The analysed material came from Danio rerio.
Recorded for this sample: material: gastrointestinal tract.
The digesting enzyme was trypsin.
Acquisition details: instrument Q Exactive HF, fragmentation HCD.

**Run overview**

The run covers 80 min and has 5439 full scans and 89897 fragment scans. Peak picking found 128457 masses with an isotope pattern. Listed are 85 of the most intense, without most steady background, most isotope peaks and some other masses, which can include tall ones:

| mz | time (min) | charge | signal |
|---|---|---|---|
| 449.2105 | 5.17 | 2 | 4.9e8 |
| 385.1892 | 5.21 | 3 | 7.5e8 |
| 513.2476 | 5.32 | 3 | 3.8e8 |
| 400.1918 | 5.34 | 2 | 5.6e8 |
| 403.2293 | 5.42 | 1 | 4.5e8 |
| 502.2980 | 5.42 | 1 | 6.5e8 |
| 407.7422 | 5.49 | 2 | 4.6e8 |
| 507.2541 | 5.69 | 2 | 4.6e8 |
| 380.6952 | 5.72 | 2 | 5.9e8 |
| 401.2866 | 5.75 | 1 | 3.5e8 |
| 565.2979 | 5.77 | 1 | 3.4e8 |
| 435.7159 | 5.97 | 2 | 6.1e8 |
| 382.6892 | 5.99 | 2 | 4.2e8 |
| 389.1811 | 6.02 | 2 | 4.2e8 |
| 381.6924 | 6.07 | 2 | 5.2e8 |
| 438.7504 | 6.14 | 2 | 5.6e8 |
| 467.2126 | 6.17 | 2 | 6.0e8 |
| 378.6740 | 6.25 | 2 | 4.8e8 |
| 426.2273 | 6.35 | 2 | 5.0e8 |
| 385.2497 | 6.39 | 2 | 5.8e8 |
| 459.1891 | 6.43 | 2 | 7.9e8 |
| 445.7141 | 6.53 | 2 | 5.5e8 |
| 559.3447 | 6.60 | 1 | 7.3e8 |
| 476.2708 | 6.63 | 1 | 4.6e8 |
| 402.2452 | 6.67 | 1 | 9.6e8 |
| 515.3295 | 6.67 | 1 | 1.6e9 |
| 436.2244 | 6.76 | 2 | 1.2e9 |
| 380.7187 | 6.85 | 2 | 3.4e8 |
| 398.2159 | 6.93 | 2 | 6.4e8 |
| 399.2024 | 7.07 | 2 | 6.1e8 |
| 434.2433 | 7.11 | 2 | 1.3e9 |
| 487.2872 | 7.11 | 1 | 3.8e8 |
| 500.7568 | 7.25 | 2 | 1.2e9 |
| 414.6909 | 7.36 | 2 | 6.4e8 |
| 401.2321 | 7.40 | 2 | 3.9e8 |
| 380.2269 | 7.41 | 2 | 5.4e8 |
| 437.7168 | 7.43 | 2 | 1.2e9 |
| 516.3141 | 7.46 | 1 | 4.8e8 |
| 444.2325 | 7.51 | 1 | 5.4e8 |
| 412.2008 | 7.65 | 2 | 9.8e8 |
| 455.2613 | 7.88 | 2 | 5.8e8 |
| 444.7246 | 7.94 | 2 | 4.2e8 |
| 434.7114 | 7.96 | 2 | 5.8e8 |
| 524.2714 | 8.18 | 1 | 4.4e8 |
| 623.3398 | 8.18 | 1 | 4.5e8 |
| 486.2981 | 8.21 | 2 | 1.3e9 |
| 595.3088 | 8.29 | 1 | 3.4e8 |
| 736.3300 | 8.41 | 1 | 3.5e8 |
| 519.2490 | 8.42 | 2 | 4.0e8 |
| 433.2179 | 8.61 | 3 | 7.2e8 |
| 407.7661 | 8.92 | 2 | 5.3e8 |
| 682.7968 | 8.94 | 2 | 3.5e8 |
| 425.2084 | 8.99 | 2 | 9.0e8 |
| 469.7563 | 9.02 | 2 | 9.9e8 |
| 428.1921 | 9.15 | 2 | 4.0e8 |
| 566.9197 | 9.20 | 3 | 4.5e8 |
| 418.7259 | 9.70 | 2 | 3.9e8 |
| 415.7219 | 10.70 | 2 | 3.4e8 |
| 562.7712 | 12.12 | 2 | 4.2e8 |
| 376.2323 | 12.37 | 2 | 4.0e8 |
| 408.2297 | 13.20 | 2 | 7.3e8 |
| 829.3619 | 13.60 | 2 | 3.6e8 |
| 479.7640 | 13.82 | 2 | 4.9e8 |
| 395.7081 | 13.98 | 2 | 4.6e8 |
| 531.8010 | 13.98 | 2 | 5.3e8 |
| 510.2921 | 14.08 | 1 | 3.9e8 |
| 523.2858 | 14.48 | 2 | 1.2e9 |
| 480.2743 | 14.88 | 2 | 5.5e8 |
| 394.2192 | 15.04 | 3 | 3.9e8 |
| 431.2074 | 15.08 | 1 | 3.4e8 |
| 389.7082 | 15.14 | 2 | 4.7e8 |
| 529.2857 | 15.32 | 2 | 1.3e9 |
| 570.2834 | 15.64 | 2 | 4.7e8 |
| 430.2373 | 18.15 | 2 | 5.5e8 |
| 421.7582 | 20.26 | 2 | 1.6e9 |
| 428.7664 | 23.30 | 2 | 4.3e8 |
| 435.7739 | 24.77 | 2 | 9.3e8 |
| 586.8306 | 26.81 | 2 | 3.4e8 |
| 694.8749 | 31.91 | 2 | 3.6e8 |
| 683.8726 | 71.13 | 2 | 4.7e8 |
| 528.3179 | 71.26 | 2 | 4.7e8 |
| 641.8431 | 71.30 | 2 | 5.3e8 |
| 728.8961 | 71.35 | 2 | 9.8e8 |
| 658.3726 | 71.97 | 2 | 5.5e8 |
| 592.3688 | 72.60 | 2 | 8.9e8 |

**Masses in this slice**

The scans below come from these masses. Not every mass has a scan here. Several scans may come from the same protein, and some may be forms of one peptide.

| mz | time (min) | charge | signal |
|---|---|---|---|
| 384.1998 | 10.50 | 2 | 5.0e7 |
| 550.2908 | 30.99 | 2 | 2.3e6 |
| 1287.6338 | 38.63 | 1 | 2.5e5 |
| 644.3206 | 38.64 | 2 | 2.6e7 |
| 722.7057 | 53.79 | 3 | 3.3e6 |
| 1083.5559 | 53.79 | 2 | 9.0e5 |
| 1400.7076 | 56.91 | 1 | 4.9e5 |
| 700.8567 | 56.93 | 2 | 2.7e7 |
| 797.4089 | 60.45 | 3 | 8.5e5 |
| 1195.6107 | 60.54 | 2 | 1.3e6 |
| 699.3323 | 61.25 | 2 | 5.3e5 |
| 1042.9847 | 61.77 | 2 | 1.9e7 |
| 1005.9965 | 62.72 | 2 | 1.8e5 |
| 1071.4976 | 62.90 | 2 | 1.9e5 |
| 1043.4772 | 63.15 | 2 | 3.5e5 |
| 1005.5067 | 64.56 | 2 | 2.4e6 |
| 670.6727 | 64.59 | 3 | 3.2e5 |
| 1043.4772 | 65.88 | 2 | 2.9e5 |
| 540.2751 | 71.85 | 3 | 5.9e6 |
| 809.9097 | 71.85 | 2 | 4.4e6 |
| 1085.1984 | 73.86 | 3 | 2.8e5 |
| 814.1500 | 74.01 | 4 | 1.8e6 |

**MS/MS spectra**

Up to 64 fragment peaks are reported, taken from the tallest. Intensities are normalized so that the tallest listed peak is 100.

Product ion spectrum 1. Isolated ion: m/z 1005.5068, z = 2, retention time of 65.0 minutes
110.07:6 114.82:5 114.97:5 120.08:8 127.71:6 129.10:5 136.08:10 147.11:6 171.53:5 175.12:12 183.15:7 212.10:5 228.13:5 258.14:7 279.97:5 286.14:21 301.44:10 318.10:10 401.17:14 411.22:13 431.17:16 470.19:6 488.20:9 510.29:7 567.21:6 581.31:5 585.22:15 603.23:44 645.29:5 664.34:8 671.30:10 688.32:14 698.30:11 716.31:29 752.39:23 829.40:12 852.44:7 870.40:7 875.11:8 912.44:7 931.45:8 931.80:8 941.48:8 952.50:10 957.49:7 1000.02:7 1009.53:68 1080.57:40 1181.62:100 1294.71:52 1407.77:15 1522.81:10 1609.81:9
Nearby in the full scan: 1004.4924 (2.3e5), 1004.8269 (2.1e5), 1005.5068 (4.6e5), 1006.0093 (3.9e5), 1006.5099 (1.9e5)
Assigned peaks: [(129.10, "y1-18"), (136.08, "imm. Y"), (147.11, "y1"), (228.13, "QV internal"), (258.14, "a3"), (286.14, "b3"), (318.10, "DSD internal"), (401.17, "b4"), (411.22, "y3"), (431.17, "IDSD internal"), (470.19, "b5-18"), (488.20, "b5"), (510.29, "y4"), (585.22, "b6-18"), (603.23, "b6"), (688.32, "a7"), (698.30, "b7-18"), (716.31, "b7"), (752.39, "y6"), (829.40, "b8"), (912.44, "b9-18"), (952.50, "y8"), (1009.53, "y9"), (1080.57, "y10"), (1181.62, "y11"), (1294.71, "y12"), (1407.77, "y13"), (1522.81, "y14"), (1609.81, "y15")]
Candidate: DGIDSDIITAGTVNQVTYK
Match probability: 0.99

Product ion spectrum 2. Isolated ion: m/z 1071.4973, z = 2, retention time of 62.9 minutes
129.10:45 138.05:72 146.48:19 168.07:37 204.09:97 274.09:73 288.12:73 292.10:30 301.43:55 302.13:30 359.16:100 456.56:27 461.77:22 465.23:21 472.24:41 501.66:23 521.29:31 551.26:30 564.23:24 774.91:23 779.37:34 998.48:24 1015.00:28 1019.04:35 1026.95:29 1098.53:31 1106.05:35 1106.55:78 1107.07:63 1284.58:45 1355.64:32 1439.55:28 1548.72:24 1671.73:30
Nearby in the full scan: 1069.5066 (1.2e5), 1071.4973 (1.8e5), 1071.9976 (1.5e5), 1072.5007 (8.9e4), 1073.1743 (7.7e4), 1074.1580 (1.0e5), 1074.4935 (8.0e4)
Assigned peaks: [(129.10, "y1-18"), (288.12, "b2"), (359.16, "b3"), (472.24, "b4"), (521.29, "y5"), (1098.53, "y10"), (1284.58, "y12"), (1355.64, "y13")]
Candidate: (+57.02)-TEALSNNAGEDFDTVLSSSK
Match probability: 0.25
Also possible: TE(+57.02)ALSNNAGEDFDTVLSSSK 0.15

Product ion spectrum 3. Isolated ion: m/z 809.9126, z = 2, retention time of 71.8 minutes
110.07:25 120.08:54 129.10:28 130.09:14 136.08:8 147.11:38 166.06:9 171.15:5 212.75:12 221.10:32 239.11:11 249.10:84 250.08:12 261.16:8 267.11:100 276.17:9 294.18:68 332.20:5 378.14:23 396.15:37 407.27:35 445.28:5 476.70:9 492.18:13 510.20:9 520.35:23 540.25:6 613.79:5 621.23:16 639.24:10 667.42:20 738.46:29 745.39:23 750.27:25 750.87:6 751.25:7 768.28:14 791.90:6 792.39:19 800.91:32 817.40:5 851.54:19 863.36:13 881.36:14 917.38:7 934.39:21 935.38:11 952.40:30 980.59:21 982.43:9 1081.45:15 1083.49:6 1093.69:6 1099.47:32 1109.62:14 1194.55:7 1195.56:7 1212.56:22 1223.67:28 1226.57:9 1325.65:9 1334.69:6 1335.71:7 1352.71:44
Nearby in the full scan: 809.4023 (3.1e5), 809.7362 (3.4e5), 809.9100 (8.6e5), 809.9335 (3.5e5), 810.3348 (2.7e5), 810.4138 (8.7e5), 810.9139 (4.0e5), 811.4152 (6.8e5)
Assigned peaks: [(110.07, "imm. H"), (120.08, "imm. F"), (129.10, "y1-18"), (130.09, "y1-17"), (147.11, "y1"), (239.11, "a2"), (249.10, "b2-18"), (261.16, "FL internal"), (267.11, "b2"), (276.17, "y2-18"), (294.18, "y2"), (332.20, "IAF internal"), (378.14, "b3-18"), (396.15, "b3"), (407.27, "y3"), (445.28, "IAFL internal"), (476.70, "b8^2+"), (492.18, "b4-18"), (510.20, "b4"), (520.35, "y4"), (621.23, "b5-18"), (639.24, "b5"), (667.42, "y5"), (738.46, "y6"), (745.39, "y12^2+"), (750.27, "b6-18"), (751.25, "b6-17"), (768.28, "b6"), (800.91, "precursor-18^2+"), (851.54, "y7"), (863.36, "b7-18"), (881.36, "b7"), (934.39, "b8-18"), (935.38, "b8-17"), (952.40, "b8"), (980.59, "y8"), (1081.45, "b9-18"), (1099.47, "b9"), (1109.62, "y9"), (1194.55, "b10-18"), (1195.56, "b10-18 isotope"), (1212.56, "b10"), (1223.67, "y10"), (1325.65, "b11"), (1334.69, "y11-18"), (1352.71, "y11")]
Candidate: EHENEEIAFLLFK
Match probability: 0.99

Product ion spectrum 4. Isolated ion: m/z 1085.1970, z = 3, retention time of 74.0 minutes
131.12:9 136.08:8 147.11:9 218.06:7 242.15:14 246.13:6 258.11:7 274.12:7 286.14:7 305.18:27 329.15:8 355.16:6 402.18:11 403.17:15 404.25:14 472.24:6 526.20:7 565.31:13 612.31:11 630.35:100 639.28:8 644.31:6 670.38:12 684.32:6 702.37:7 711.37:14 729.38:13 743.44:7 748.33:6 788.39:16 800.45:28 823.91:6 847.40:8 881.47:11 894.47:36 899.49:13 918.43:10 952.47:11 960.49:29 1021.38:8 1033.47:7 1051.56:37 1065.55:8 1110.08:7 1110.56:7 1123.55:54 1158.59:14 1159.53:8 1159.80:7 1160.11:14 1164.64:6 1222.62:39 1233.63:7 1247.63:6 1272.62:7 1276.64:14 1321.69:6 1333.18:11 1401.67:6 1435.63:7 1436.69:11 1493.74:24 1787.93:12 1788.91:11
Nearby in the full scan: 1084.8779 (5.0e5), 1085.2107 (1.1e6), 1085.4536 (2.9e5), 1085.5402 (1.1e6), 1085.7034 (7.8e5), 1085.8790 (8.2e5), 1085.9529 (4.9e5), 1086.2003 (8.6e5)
Assigned peaks: [(136.08, "imm. Y"), (147.11, "y1"), (218.06, "b2"), (565.31, "y5"), (702.37, "y6"), (894.47, "y15^2+"), (952.47, "y8"), (1065.55, "y9"), (1276.64, "y22^2+"), (1333.18, "y23^2+"), (1787.93, "y15")]
Candidate: GC(+57.02)QGSVLSFVEQSSPPQTWLLYSHPSHPK
Match probability: 0.90

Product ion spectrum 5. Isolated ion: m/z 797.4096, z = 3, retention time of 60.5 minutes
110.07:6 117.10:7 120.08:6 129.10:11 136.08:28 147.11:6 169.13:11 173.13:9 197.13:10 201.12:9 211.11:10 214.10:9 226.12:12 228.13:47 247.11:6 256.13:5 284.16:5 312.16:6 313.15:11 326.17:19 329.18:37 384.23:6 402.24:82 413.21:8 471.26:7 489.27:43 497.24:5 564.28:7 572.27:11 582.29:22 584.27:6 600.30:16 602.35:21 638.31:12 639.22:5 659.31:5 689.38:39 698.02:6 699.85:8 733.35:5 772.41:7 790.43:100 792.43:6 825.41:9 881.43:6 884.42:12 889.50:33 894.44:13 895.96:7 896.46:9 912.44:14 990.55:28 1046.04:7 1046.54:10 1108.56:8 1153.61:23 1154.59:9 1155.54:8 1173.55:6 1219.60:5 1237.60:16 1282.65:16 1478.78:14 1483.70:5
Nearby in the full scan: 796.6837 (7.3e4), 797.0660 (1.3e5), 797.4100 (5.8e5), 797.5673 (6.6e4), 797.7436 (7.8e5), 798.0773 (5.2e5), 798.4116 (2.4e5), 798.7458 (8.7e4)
Assigned peaks: [(129.10, "y1-18"), (136.08, "imm. Y"), (147.11, "y1"), (169.13, "PV-28 internal"), (173.13, "TV-28 internal"), (197.13, "PV internal"), (201.12, "TV internal"), (211.11, "b2-17"), (226.12, "PQ internal"), (228.13, "b2"), (256.13, "PGT internal"), (284.16, "SPV internal"), (312.16, "b3-17"), (313.15, "SPQ internal"), (326.17, "PVE internal"), (329.18, "b3"), (384.23, "y4-18"), (402.24, "y4"), (413.21, "SPVE internal"), (471.26, "y5-18"), (489.27, "y5"), (497.24, "PSSPQ internal"), (582.29, "b6-18"), (584.27, "PSSPQS internal"), (600.30, "b6"), (602.35, "y6"), (689.38, "y7"), (790.43, "y8"), (825.41, "b8"), (889.50, "y9"), (894.44, "b9-18"), (895.96, "y17^2+"), (896.46, "y17^2+ isotope"), (912.44, "b9"), (990.55, "y10"), (1108.56, "b11"), (1153.61, "y11"), (1219.60, "b12-18"), (1237.60, "b12"), (1282.65, "y12"), (1478.78, "y14"), (1483.70, "b14-18")]
Candidate: VQTPSSPQSPVEYTVTSLSPGTK
Match probability: 0.99

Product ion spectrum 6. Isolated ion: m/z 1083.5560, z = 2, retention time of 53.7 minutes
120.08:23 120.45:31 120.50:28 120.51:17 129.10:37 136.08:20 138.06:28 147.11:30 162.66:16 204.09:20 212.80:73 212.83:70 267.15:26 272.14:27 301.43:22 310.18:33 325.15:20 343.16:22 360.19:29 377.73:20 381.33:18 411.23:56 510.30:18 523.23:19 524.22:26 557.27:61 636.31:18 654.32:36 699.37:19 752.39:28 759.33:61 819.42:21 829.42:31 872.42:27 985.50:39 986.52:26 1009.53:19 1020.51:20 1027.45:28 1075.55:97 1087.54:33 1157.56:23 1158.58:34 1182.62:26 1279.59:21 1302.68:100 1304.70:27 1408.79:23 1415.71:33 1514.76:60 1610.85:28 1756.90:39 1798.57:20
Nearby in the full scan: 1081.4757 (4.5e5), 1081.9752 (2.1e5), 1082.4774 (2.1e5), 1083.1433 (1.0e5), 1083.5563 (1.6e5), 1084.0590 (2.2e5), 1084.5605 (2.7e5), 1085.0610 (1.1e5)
Relative to scan 1, this peptide measures about 156.10 Da heavier. The peaks in common include that scan's y1, y3, y4, y6 and y9. Shifted by that mass: scan 1's b4 to 557.27 (b5 here), b6 to 759.33 (b7 here), b7 to 872.42 (b8 here), b8 to 985.50 (b9 here).
Assigned peaks: [(129.10, "y1-18"), (136.08, "imm. Y"), (147.11, "y1"), (272.14, "b2"), (310.18, "y2"), (411.23, "y3"), (510.30, "y4"), (557.27, "b5"), (752.39, "y6"), (759.33, "b7"), (872.42, "b8"), (985.50, "b9"), (1009.53, "y9")]
Candidate: RDGIDSDIITAGTVNQVTYK
Match probability: 0.99

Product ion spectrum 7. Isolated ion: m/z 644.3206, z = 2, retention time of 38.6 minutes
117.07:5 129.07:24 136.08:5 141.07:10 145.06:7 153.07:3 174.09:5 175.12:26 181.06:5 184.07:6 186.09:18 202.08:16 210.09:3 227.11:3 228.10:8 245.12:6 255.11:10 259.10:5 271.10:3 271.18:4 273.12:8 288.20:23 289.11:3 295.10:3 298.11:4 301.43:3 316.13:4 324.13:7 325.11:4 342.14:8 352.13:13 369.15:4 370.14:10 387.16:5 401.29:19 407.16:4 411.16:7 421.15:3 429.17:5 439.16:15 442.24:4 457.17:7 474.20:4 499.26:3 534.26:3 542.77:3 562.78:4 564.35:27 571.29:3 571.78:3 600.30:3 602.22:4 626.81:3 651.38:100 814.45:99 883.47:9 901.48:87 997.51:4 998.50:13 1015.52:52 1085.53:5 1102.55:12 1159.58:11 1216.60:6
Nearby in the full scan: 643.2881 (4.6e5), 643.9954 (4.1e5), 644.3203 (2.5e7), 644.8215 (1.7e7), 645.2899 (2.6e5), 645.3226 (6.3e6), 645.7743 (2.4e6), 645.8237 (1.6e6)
Assigned peaks: [(117.07, "GS-28 internal"), (129.07, "b2"), (136.08, "imm. Y"), (145.06, "GS internal"), (174.09, "SN-28 internal"), (175.12, "y1"), (184.07, "SN-18 internal"), (186.09, "b3"), (202.08, "SN internal"), (245.12, "a4"), (255.11, "b4-18"), (259.10, "GSN internal"), (271.10, "SNS-18 internal"), (271.18, "y2-17"), (273.12, "b4"), (288.20, "y2"), (289.11, "SNS internal"), (316.13, "GGSN internal"), (369.15, "b5-18"), (370.14, "b5-17"), (387.16, "b5"), (401.29, "y3"), (442.24, "y7-18^2+"), (457.17, "b6-17"), (474.20, "b6"), (499.26, "y8-18^2+"), (542.77, "y9-18^2+"), (564.35, "y4"), (571.29, "y10-18^2+"), (571.78, "y10-17^2+"), (651.38, "y5"), (814.45, "y6"), (883.47, "y7-18"), (901.48, "y7"), (997.51, "y8-18"), (998.50, "y8-17"), (1015.52, "y8"), (1085.53, "y9-17"), (1102.55, "y9"), (1159.58, "y10"), (1216.60, "y11")]
Candidate: AGGSNSYSYILR
Match probability: 0.99

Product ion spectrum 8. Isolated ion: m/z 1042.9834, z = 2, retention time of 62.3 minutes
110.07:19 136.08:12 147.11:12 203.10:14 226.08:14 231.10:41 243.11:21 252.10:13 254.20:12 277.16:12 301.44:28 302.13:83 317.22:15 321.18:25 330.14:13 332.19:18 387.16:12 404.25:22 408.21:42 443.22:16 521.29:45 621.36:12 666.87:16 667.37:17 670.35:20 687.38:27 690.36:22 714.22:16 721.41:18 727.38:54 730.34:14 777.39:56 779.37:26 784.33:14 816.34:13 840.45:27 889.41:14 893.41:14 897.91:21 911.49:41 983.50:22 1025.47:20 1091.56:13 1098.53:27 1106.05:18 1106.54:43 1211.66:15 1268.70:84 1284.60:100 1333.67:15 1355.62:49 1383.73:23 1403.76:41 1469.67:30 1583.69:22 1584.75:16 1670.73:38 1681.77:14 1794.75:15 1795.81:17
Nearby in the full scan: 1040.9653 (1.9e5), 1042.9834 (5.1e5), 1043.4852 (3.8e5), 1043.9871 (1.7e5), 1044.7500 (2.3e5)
Assigned peaks: [(147.11, "y1"), (203.10, "a2"), (231.10, "b2"), (243.11, "NAG internal"), (302.13, "b3"), (321.18, "y3"), (408.21, "y4"), (521.29, "y5"), (721.41, "y7"), (730.34, "b7"), (983.50, "y9"), (1098.53, "y10"), (1284.60, "y12"), (1355.62, "y13"), (1469.67, "y14"), (1583.69, "y15"), (1670.73, "y16")]
Candidate: TEALSNNAGEDFDTVLSSSK
Match probability: 0.99

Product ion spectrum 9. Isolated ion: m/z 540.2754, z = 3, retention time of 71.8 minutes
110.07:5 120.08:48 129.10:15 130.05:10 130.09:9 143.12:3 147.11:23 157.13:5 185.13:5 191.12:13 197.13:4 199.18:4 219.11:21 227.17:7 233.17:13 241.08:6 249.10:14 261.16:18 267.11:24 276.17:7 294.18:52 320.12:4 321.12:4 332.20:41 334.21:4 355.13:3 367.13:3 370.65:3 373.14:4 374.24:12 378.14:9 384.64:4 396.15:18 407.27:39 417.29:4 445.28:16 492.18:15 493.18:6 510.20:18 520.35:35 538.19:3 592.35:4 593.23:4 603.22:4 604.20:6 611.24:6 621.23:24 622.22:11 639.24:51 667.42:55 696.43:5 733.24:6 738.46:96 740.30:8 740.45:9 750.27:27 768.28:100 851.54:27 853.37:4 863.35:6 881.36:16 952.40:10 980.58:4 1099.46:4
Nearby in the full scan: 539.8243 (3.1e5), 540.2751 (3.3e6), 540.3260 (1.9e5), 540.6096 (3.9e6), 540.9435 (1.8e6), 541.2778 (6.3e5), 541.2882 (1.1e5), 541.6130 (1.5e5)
The same neutral mass as scan 3, in a different charge state and at about the same time. The peaks in common include scan 3's y1, y2, y3, y4, y5, y6, y7 and y8.
Assigned peaks: [(110.07, "imm. H"), (120.08, "imm. F"), (129.10, "y1-18"), (130.09, "y1-17"), (147.11, "y1"), (157.13, "IA-28 internal"), (185.13, "IA internal"), (191.12, "AF-28 internal"), (199.18, "LL-28 internal"), (219.11, "AF internal"), (227.17, "LL internal"), (233.17, "FL-28 internal"), (249.10, "b2-18"), (261.16, "FL internal"), (267.11, "b2"), (276.17, "y2-18"), (294.18, "y2"), (320.12, "b5^2+"), (332.20, "IAF internal"), (334.21, "y5^2+"), (355.13, "ENE-18 internal"), (373.14, "ENE internal"), (374.24, "FLL internal"), (378.14, "b3-18"), (384.64, "b6^2+"), (396.15, "b3"), (407.27, "y3"), (445.28, "IAFL internal"), (492.18, "b4-18"), (510.20, "b4"), (520.35, "y4"), (611.24, "a5"), (621.23, "b5-18"), (639.24, "b5"), (667.42, "y5"), (738.46, "y6"), (750.27, "b6-18"), (768.28, "b6"), (851.54, "y7"), (853.37, "a7"), (863.35, "b7-18"), (881.36, "b7"), (952.40, "b8"), (980.58, "y8"), (1099.46, "b9")]
Candidate: EHENEEIAFLLFK
Match probability: 0.99

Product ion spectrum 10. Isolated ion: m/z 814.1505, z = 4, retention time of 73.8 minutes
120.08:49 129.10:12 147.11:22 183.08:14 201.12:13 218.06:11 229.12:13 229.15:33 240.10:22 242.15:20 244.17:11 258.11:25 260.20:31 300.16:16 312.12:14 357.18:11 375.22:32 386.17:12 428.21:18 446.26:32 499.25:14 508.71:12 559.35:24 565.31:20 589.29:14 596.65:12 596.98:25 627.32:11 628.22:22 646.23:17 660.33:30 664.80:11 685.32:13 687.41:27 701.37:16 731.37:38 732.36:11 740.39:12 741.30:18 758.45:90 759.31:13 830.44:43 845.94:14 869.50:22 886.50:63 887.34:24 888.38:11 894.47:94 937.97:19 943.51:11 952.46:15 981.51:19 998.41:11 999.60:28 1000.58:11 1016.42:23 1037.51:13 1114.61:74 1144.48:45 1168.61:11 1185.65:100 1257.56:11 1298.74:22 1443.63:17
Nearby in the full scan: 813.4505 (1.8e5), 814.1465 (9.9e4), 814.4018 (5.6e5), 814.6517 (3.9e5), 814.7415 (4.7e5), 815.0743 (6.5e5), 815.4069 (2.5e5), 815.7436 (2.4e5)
The same neutral mass as scan 4, at another charge and at about the same time. The peaks in common include scan 4's b2, y1, y5, y8 and y15^2+.
Assigned peaks: [(120.08, "imm. F"), (129.10, "y1-18"), (147.11, "y1"), (218.06, "b2"), (244.17, "y2"), (565.31, "y5"), (596.65, "y15^3+"), (596.98, "y15^3+ isotope"), (845.94, "y14^2+"), (894.47, "y15^2+"), (937.97, "y16^2+"), (952.46, "y8"), (981.51, "y17^2+")]
Candidate: GC(+57.02)QGSVLSFVEQSSPPQTWLLYSHPSHPK
Match probability: 0.90

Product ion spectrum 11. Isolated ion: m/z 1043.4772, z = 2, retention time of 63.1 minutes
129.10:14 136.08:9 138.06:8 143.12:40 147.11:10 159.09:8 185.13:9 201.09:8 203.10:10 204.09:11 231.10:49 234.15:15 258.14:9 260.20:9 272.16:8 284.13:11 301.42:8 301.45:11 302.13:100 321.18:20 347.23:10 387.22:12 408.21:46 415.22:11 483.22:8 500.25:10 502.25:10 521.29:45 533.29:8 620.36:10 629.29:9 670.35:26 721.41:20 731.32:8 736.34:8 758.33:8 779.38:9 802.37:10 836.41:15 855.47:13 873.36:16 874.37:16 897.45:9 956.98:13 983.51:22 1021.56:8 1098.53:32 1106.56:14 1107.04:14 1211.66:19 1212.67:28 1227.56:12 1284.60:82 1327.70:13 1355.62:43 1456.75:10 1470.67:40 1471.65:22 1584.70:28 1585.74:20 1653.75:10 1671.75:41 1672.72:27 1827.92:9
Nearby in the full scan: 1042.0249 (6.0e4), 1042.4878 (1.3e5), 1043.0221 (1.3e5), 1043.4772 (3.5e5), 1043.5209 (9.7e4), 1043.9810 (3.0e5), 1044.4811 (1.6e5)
Against scan 8, the neutral mass is about 0.99 Da heavier. The peaks in common include scan 8's y1, y3, y4, y5, y7, y9, y10 and y12. Shifted by that mass: that scan's b7 to 731.32, y14 to 1470.67, y15 to 1584.70, y16 to 1671.75.
Assigned peaks: [(129.10, "y1-18"), (147.11, "y1"), (185.13, "AL internal"), (201.09, "EA internal"), (203.10, "a2"), (231.10, "b2"), (234.15, "y2"), (272.16, "ALS internal"), (284.13, "b3-18"), (302.13, "b3"), (321.18, "y3"), (408.21, "y4"), (415.22, "b4"), (502.25, "b5"), (521.29, "y5"), (620.36, "y6"), (721.41, "y7"), (731.32, "b7"), (802.37, "b8"), (983.51, "y9"), (1098.53, "y10"), (1284.60, "y12"), (1470.67, "y14"), (1584.70, "y15"), (1671.75, "y16")]
Candidate: TEALSNN(+0.98)AGEDFDTVLSSSK
Match probability: 0.90
Also possible: TEALSN(+0.98)NAGEDFDTVLSSSK 0.05

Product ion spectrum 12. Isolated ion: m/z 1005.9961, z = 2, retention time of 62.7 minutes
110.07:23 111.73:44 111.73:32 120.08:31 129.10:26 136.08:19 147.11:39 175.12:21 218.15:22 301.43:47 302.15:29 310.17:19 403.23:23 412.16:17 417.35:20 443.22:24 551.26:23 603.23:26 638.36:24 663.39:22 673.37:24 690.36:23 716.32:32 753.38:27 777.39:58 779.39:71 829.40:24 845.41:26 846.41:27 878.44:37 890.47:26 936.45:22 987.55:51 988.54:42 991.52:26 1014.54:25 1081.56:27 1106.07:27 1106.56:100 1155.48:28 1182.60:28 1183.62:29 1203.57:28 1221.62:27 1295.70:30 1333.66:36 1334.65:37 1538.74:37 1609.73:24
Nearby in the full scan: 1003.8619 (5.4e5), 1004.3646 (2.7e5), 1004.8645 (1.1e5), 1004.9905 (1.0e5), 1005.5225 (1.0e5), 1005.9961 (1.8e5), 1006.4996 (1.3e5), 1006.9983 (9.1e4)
Compared with scan 1, the neutral mass is about 0.98 Da heavier. The peaks in common include scan 1's b6, b7, b8 and y1. Shifted by that mass: scan 1's y6 to 753.38, y10 to 1081.56, y11 to 1182.60, y12 to 1295.70.
Assigned peaks: [(129.10, "y1-18"), (136.08, "imm. Y"), (147.11, "y1"), (310.17, "y2"), (603.23, "b6"), (638.36, "y5"), (716.32, "b7"), (753.38, "y6"), (829.40, "b8"), (936.45, "y8-17"), (1081.56, "y10"), (1182.60, "y11"), (1295.70, "y12")]
Candidate: DGIDSDIITAGTVN(+0.98)QVTYK
Match probability: 0.90

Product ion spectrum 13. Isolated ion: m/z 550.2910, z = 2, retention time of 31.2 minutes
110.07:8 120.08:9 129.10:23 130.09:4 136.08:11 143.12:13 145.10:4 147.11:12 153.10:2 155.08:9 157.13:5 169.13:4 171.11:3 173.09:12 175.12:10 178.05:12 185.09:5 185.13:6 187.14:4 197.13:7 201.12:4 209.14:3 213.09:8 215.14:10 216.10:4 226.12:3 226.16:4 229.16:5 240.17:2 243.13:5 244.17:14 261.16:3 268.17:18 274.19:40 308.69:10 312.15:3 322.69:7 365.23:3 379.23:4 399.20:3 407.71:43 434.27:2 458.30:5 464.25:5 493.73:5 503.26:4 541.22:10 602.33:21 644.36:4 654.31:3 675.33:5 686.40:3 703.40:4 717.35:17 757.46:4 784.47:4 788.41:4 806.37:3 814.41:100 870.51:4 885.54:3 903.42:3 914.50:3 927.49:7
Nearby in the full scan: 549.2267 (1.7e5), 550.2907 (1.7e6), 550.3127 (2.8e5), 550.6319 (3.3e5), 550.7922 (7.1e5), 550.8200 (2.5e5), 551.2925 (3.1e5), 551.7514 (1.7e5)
Assigned peaks: [(145.10, "a2"), (155.08, "b2-18"), (173.09, "b2"), (175.12, "y1"), (185.09, "PD-28 internal"), (187.14, "TL-28 internal"), (197.13, "TL-18 internal"), (213.09, "PD internal"), (215.14, "TL internal"), (268.17, "b3-18"), (274.19, "y2"), (312.15, "PDV internal"), (399.20, "y7-17^2+"), (407.71, "y7^2+"), (464.25, "y8^2+"), (503.26, "y4"), (541.22, "PDVND internal"), (602.33, "y5"), (717.35, "y6"), (814.41, "y7"), (927.49, "y8")]
Candidate: ATLPDVNDVR
Match probability: 0.99

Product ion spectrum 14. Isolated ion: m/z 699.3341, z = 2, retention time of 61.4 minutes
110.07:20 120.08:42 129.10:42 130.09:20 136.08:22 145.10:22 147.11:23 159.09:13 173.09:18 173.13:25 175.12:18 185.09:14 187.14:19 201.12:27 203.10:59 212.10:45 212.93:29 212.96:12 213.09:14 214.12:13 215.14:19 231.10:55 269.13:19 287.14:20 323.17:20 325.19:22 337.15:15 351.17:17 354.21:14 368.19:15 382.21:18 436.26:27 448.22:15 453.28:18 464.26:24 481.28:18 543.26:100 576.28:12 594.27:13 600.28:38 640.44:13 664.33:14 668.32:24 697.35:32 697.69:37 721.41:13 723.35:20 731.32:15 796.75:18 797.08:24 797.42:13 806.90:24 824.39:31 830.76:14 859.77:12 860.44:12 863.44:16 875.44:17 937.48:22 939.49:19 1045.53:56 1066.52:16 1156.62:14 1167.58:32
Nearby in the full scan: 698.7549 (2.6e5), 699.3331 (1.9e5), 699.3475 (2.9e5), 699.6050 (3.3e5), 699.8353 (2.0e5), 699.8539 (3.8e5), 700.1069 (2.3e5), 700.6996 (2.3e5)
Assigned peaks: [(120.08, "imm. F"), (129.10, "y1-18"), (130.09, "y1-17"), (147.11, "y1"), (159.09, "imm. W"), (203.10, "a2"), (213.09, "b2-18"), (231.10, "b2"), (448.22, "y3"), (576.28, "y4"), (723.35, "y5"), (824.39, "y6"), (937.48, "y7"), (1066.52, "y8"), (1167.58, "y9")]
Candidate: TETELTFQWDK
Match probability: 0.99

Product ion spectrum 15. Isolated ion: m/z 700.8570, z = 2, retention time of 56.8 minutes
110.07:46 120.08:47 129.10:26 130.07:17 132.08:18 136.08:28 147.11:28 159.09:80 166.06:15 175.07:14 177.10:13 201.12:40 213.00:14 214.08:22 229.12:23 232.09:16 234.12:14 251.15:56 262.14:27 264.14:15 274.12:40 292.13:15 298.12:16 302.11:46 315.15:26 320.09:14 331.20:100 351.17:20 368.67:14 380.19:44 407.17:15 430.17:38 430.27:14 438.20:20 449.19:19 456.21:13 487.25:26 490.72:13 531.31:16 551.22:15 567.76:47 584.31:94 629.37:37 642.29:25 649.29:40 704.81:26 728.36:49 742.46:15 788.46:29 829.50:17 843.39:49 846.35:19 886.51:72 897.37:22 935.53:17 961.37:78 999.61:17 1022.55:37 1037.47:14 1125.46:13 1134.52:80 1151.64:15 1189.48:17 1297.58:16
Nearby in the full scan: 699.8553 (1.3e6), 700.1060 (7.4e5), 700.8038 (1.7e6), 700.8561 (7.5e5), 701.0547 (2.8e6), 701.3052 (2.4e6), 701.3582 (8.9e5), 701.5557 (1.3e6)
Assigned peaks: [(120.08, "imm. F"), (129.10, "y1-18"), (147.11, "y1"), (175.07, "b2"), (214.08, "b3-18"), (232.09, "b3"), (331.20, "y3"), (430.27, "y4"), (531.31, "y5"), (788.46, "y8"), (935.53, "y9"), (1022.55, "y10")]
Candidate: SSGFSFSAVTVPSK
Match probability: 0.99

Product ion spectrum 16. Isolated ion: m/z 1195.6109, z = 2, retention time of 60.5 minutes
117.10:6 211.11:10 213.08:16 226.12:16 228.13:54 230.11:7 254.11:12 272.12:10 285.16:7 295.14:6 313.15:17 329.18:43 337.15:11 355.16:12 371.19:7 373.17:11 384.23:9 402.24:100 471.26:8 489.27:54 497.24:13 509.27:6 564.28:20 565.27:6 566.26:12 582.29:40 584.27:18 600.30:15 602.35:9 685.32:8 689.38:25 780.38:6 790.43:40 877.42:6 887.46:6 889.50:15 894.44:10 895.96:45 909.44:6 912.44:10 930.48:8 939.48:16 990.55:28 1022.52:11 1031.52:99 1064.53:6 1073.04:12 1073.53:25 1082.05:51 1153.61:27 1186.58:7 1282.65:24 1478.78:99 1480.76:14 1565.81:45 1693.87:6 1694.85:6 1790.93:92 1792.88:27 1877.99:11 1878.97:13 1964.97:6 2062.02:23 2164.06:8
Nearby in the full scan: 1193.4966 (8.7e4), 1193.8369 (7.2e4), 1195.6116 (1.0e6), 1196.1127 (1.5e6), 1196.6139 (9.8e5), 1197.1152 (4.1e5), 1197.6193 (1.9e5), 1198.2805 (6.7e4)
Same neutral mass as scan 5, at another charge and at about the same time. Shared peaks include scan 5's y7, y8, y9, y10, y11, y12, y14 and y17^2+.
Assigned peaks: [(211.11, "b2-17"), (226.12, "PQ internal"), (228.13, "b2"), (230.11, "QT internal"), (254.11, "PSS-18 internal"), (272.12, "PSS internal"), (295.14, "SPQ-18 internal"), (313.15, "SPQ internal"), (329.18, "b3"), (373.17, "TPSS internal"), (384.23, "y4-18"), (402.24, "y4"), (471.26, "y5-18"), (489.27, "y5"), (509.27, "PQSPV internal"), (582.29, "b6-18"), (584.27, "PSSPQS internal"), (600.30, "b6"), (602.35, "y6"), (689.38, "y7"), (790.43, "y8"), (889.50, "y9"), (894.44, "b9-18"), (895.96, "y17^2+"), (912.44, "b9"), (930.48, "y18-18^2+"), (939.48, "y18^2+"), (990.55, "y10"), (1022.52, "y20-18^2+"), (1031.52, "y20^2+"), (1073.04, "y21-18^2+"), (1073.53, "y21-17^2+"), (1082.05, "y21^2+"), (1153.61, "y11"), (1282.65, "y12"), (1478.78, "y14"), (1565.81, "y15"), (1693.87, "y16"), (1790.93, "y17"), (1964.97, "y19"), (2062.02, "y20")]
Candidate: VQTPSSPQSPVEYTVTSLSPGTK
Match probability: 0.99

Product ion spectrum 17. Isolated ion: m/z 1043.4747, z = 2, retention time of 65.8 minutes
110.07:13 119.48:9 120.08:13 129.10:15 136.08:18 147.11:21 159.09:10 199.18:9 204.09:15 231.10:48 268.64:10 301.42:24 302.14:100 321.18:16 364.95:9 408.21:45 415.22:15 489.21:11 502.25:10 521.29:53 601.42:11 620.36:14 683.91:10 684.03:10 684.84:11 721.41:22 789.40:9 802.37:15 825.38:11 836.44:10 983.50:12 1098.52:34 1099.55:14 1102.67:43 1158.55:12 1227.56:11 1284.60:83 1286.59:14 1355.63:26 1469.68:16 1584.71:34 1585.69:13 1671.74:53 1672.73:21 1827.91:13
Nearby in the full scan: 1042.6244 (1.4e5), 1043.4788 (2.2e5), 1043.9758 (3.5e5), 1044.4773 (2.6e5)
The same precursor as scan 11, but 3 min later. A modification may sit on another residue here, which would move the fragments between the two sites. Recurring here: that scan's y5, y6, y7, y9, y10, y12, y15 and y16.
Assigned peaks: [(120.08, "imm. F"), (129.10, "y1-18"), (147.11, "y1"), (231.10, "b2"), (302.14, "b3"), (321.18, "y3"), (408.21, "y4"), (415.22, "b4"), (502.25, "b5"), (521.29, "y5"), (620.36, "y6"), (721.41, "y7"), (802.37, "b8"), (836.44, "y8"), (983.50, "y9"), (1098.52, "y10"), (1227.56, "y11"), (1284.60, "y12"), (1355.63, "y13"), (1469.68, "y14"), (1584.71, "y15"), (1671.74, "y16")]
Candidate: TEALSN(+0.98)NAGEDFDTVLSSSK
Match probability: 0.98

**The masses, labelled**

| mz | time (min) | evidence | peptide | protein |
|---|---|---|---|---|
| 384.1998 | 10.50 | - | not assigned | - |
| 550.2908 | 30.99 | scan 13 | ATLPDVNDVR | ptprh |
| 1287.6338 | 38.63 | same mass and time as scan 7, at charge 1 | AGGSNSYSYILR | ptprh |
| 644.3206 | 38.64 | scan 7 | AGGSNSYSYILR | ptprh |
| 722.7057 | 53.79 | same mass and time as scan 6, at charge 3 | RDGIDSDIITAGTVNQVTYK | ptprh |
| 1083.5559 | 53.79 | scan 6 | RDGIDSDIITAGTVNQVTYK | ptprh |
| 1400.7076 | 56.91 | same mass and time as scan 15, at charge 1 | SSGFSFSAVTVPSK | ptprh |
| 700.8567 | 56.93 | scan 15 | SSGFSFSAVTVPSK | ptprh |
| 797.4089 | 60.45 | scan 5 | VQTPSSPQSPVEYTVTSLSPGTK | ptprh |
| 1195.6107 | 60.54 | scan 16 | VQTPSSPQSPVEYTVTSLSPGTK | ptprh |
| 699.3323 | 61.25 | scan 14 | TETELTFQWDK | ptprh |
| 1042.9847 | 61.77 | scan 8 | TEALSNNAGEDFDTVLSSSK | neu3.3 |
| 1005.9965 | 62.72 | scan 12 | DGIDSDIITAGTVN(+0.98)QVTYK | ptprh |
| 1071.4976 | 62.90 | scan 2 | (+57.02)-TEALSNNAGEDFDTVLSSSK (only a guess) | neu3.3, if the peptide is right |
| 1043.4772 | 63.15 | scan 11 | TEALSNN(+0.98)AGEDFDTVLSSSK (site uncertain) | neu3.3 |
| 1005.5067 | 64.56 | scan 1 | DGIDSDIITAGTVNQVTYK | ptprh |
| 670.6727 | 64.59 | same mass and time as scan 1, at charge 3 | DGIDSDIITAGTVNQVTYK | ptprh |
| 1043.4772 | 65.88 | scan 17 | TEALSN(+0.98)NAGEDFDTVLSSSK | neu3.3 |
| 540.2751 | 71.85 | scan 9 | EHENEEIAFLLFK | neu3.3 |
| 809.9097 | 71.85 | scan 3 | EHENEEIAFLLFK | neu3.3 |
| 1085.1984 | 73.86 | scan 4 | GC(+57.02)QGSVLSFVEQSSPPQTWLLYSHPSHPK | neu3.3 |
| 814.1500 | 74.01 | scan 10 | GC(+57.02)QGSVLSFVEQSSPPQTWLLYSHPSHPK | neu3.3 |

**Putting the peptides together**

- Scans 1, 5, 6, 7, 12, 13, 14, 15 and 16: 7 peptides of protein-tyrosine-phosphatase (ptprh, A0A8M6YYB8). These scans cover residues 19-28, 33-75, 230-252 and 266-279 of its 1068 residues.
- Scans 3, 4, 8, 9, 10, 11 and 17: 3 peptides of Sialidase 3 (Membrane sialidase), tandem duplicate 3 isoform X1 (neu3.3, A0AC58I963). These scans cover residues 276-295, 302-330 and 384-396 of its 402 residues. Scan 2 may belong here too.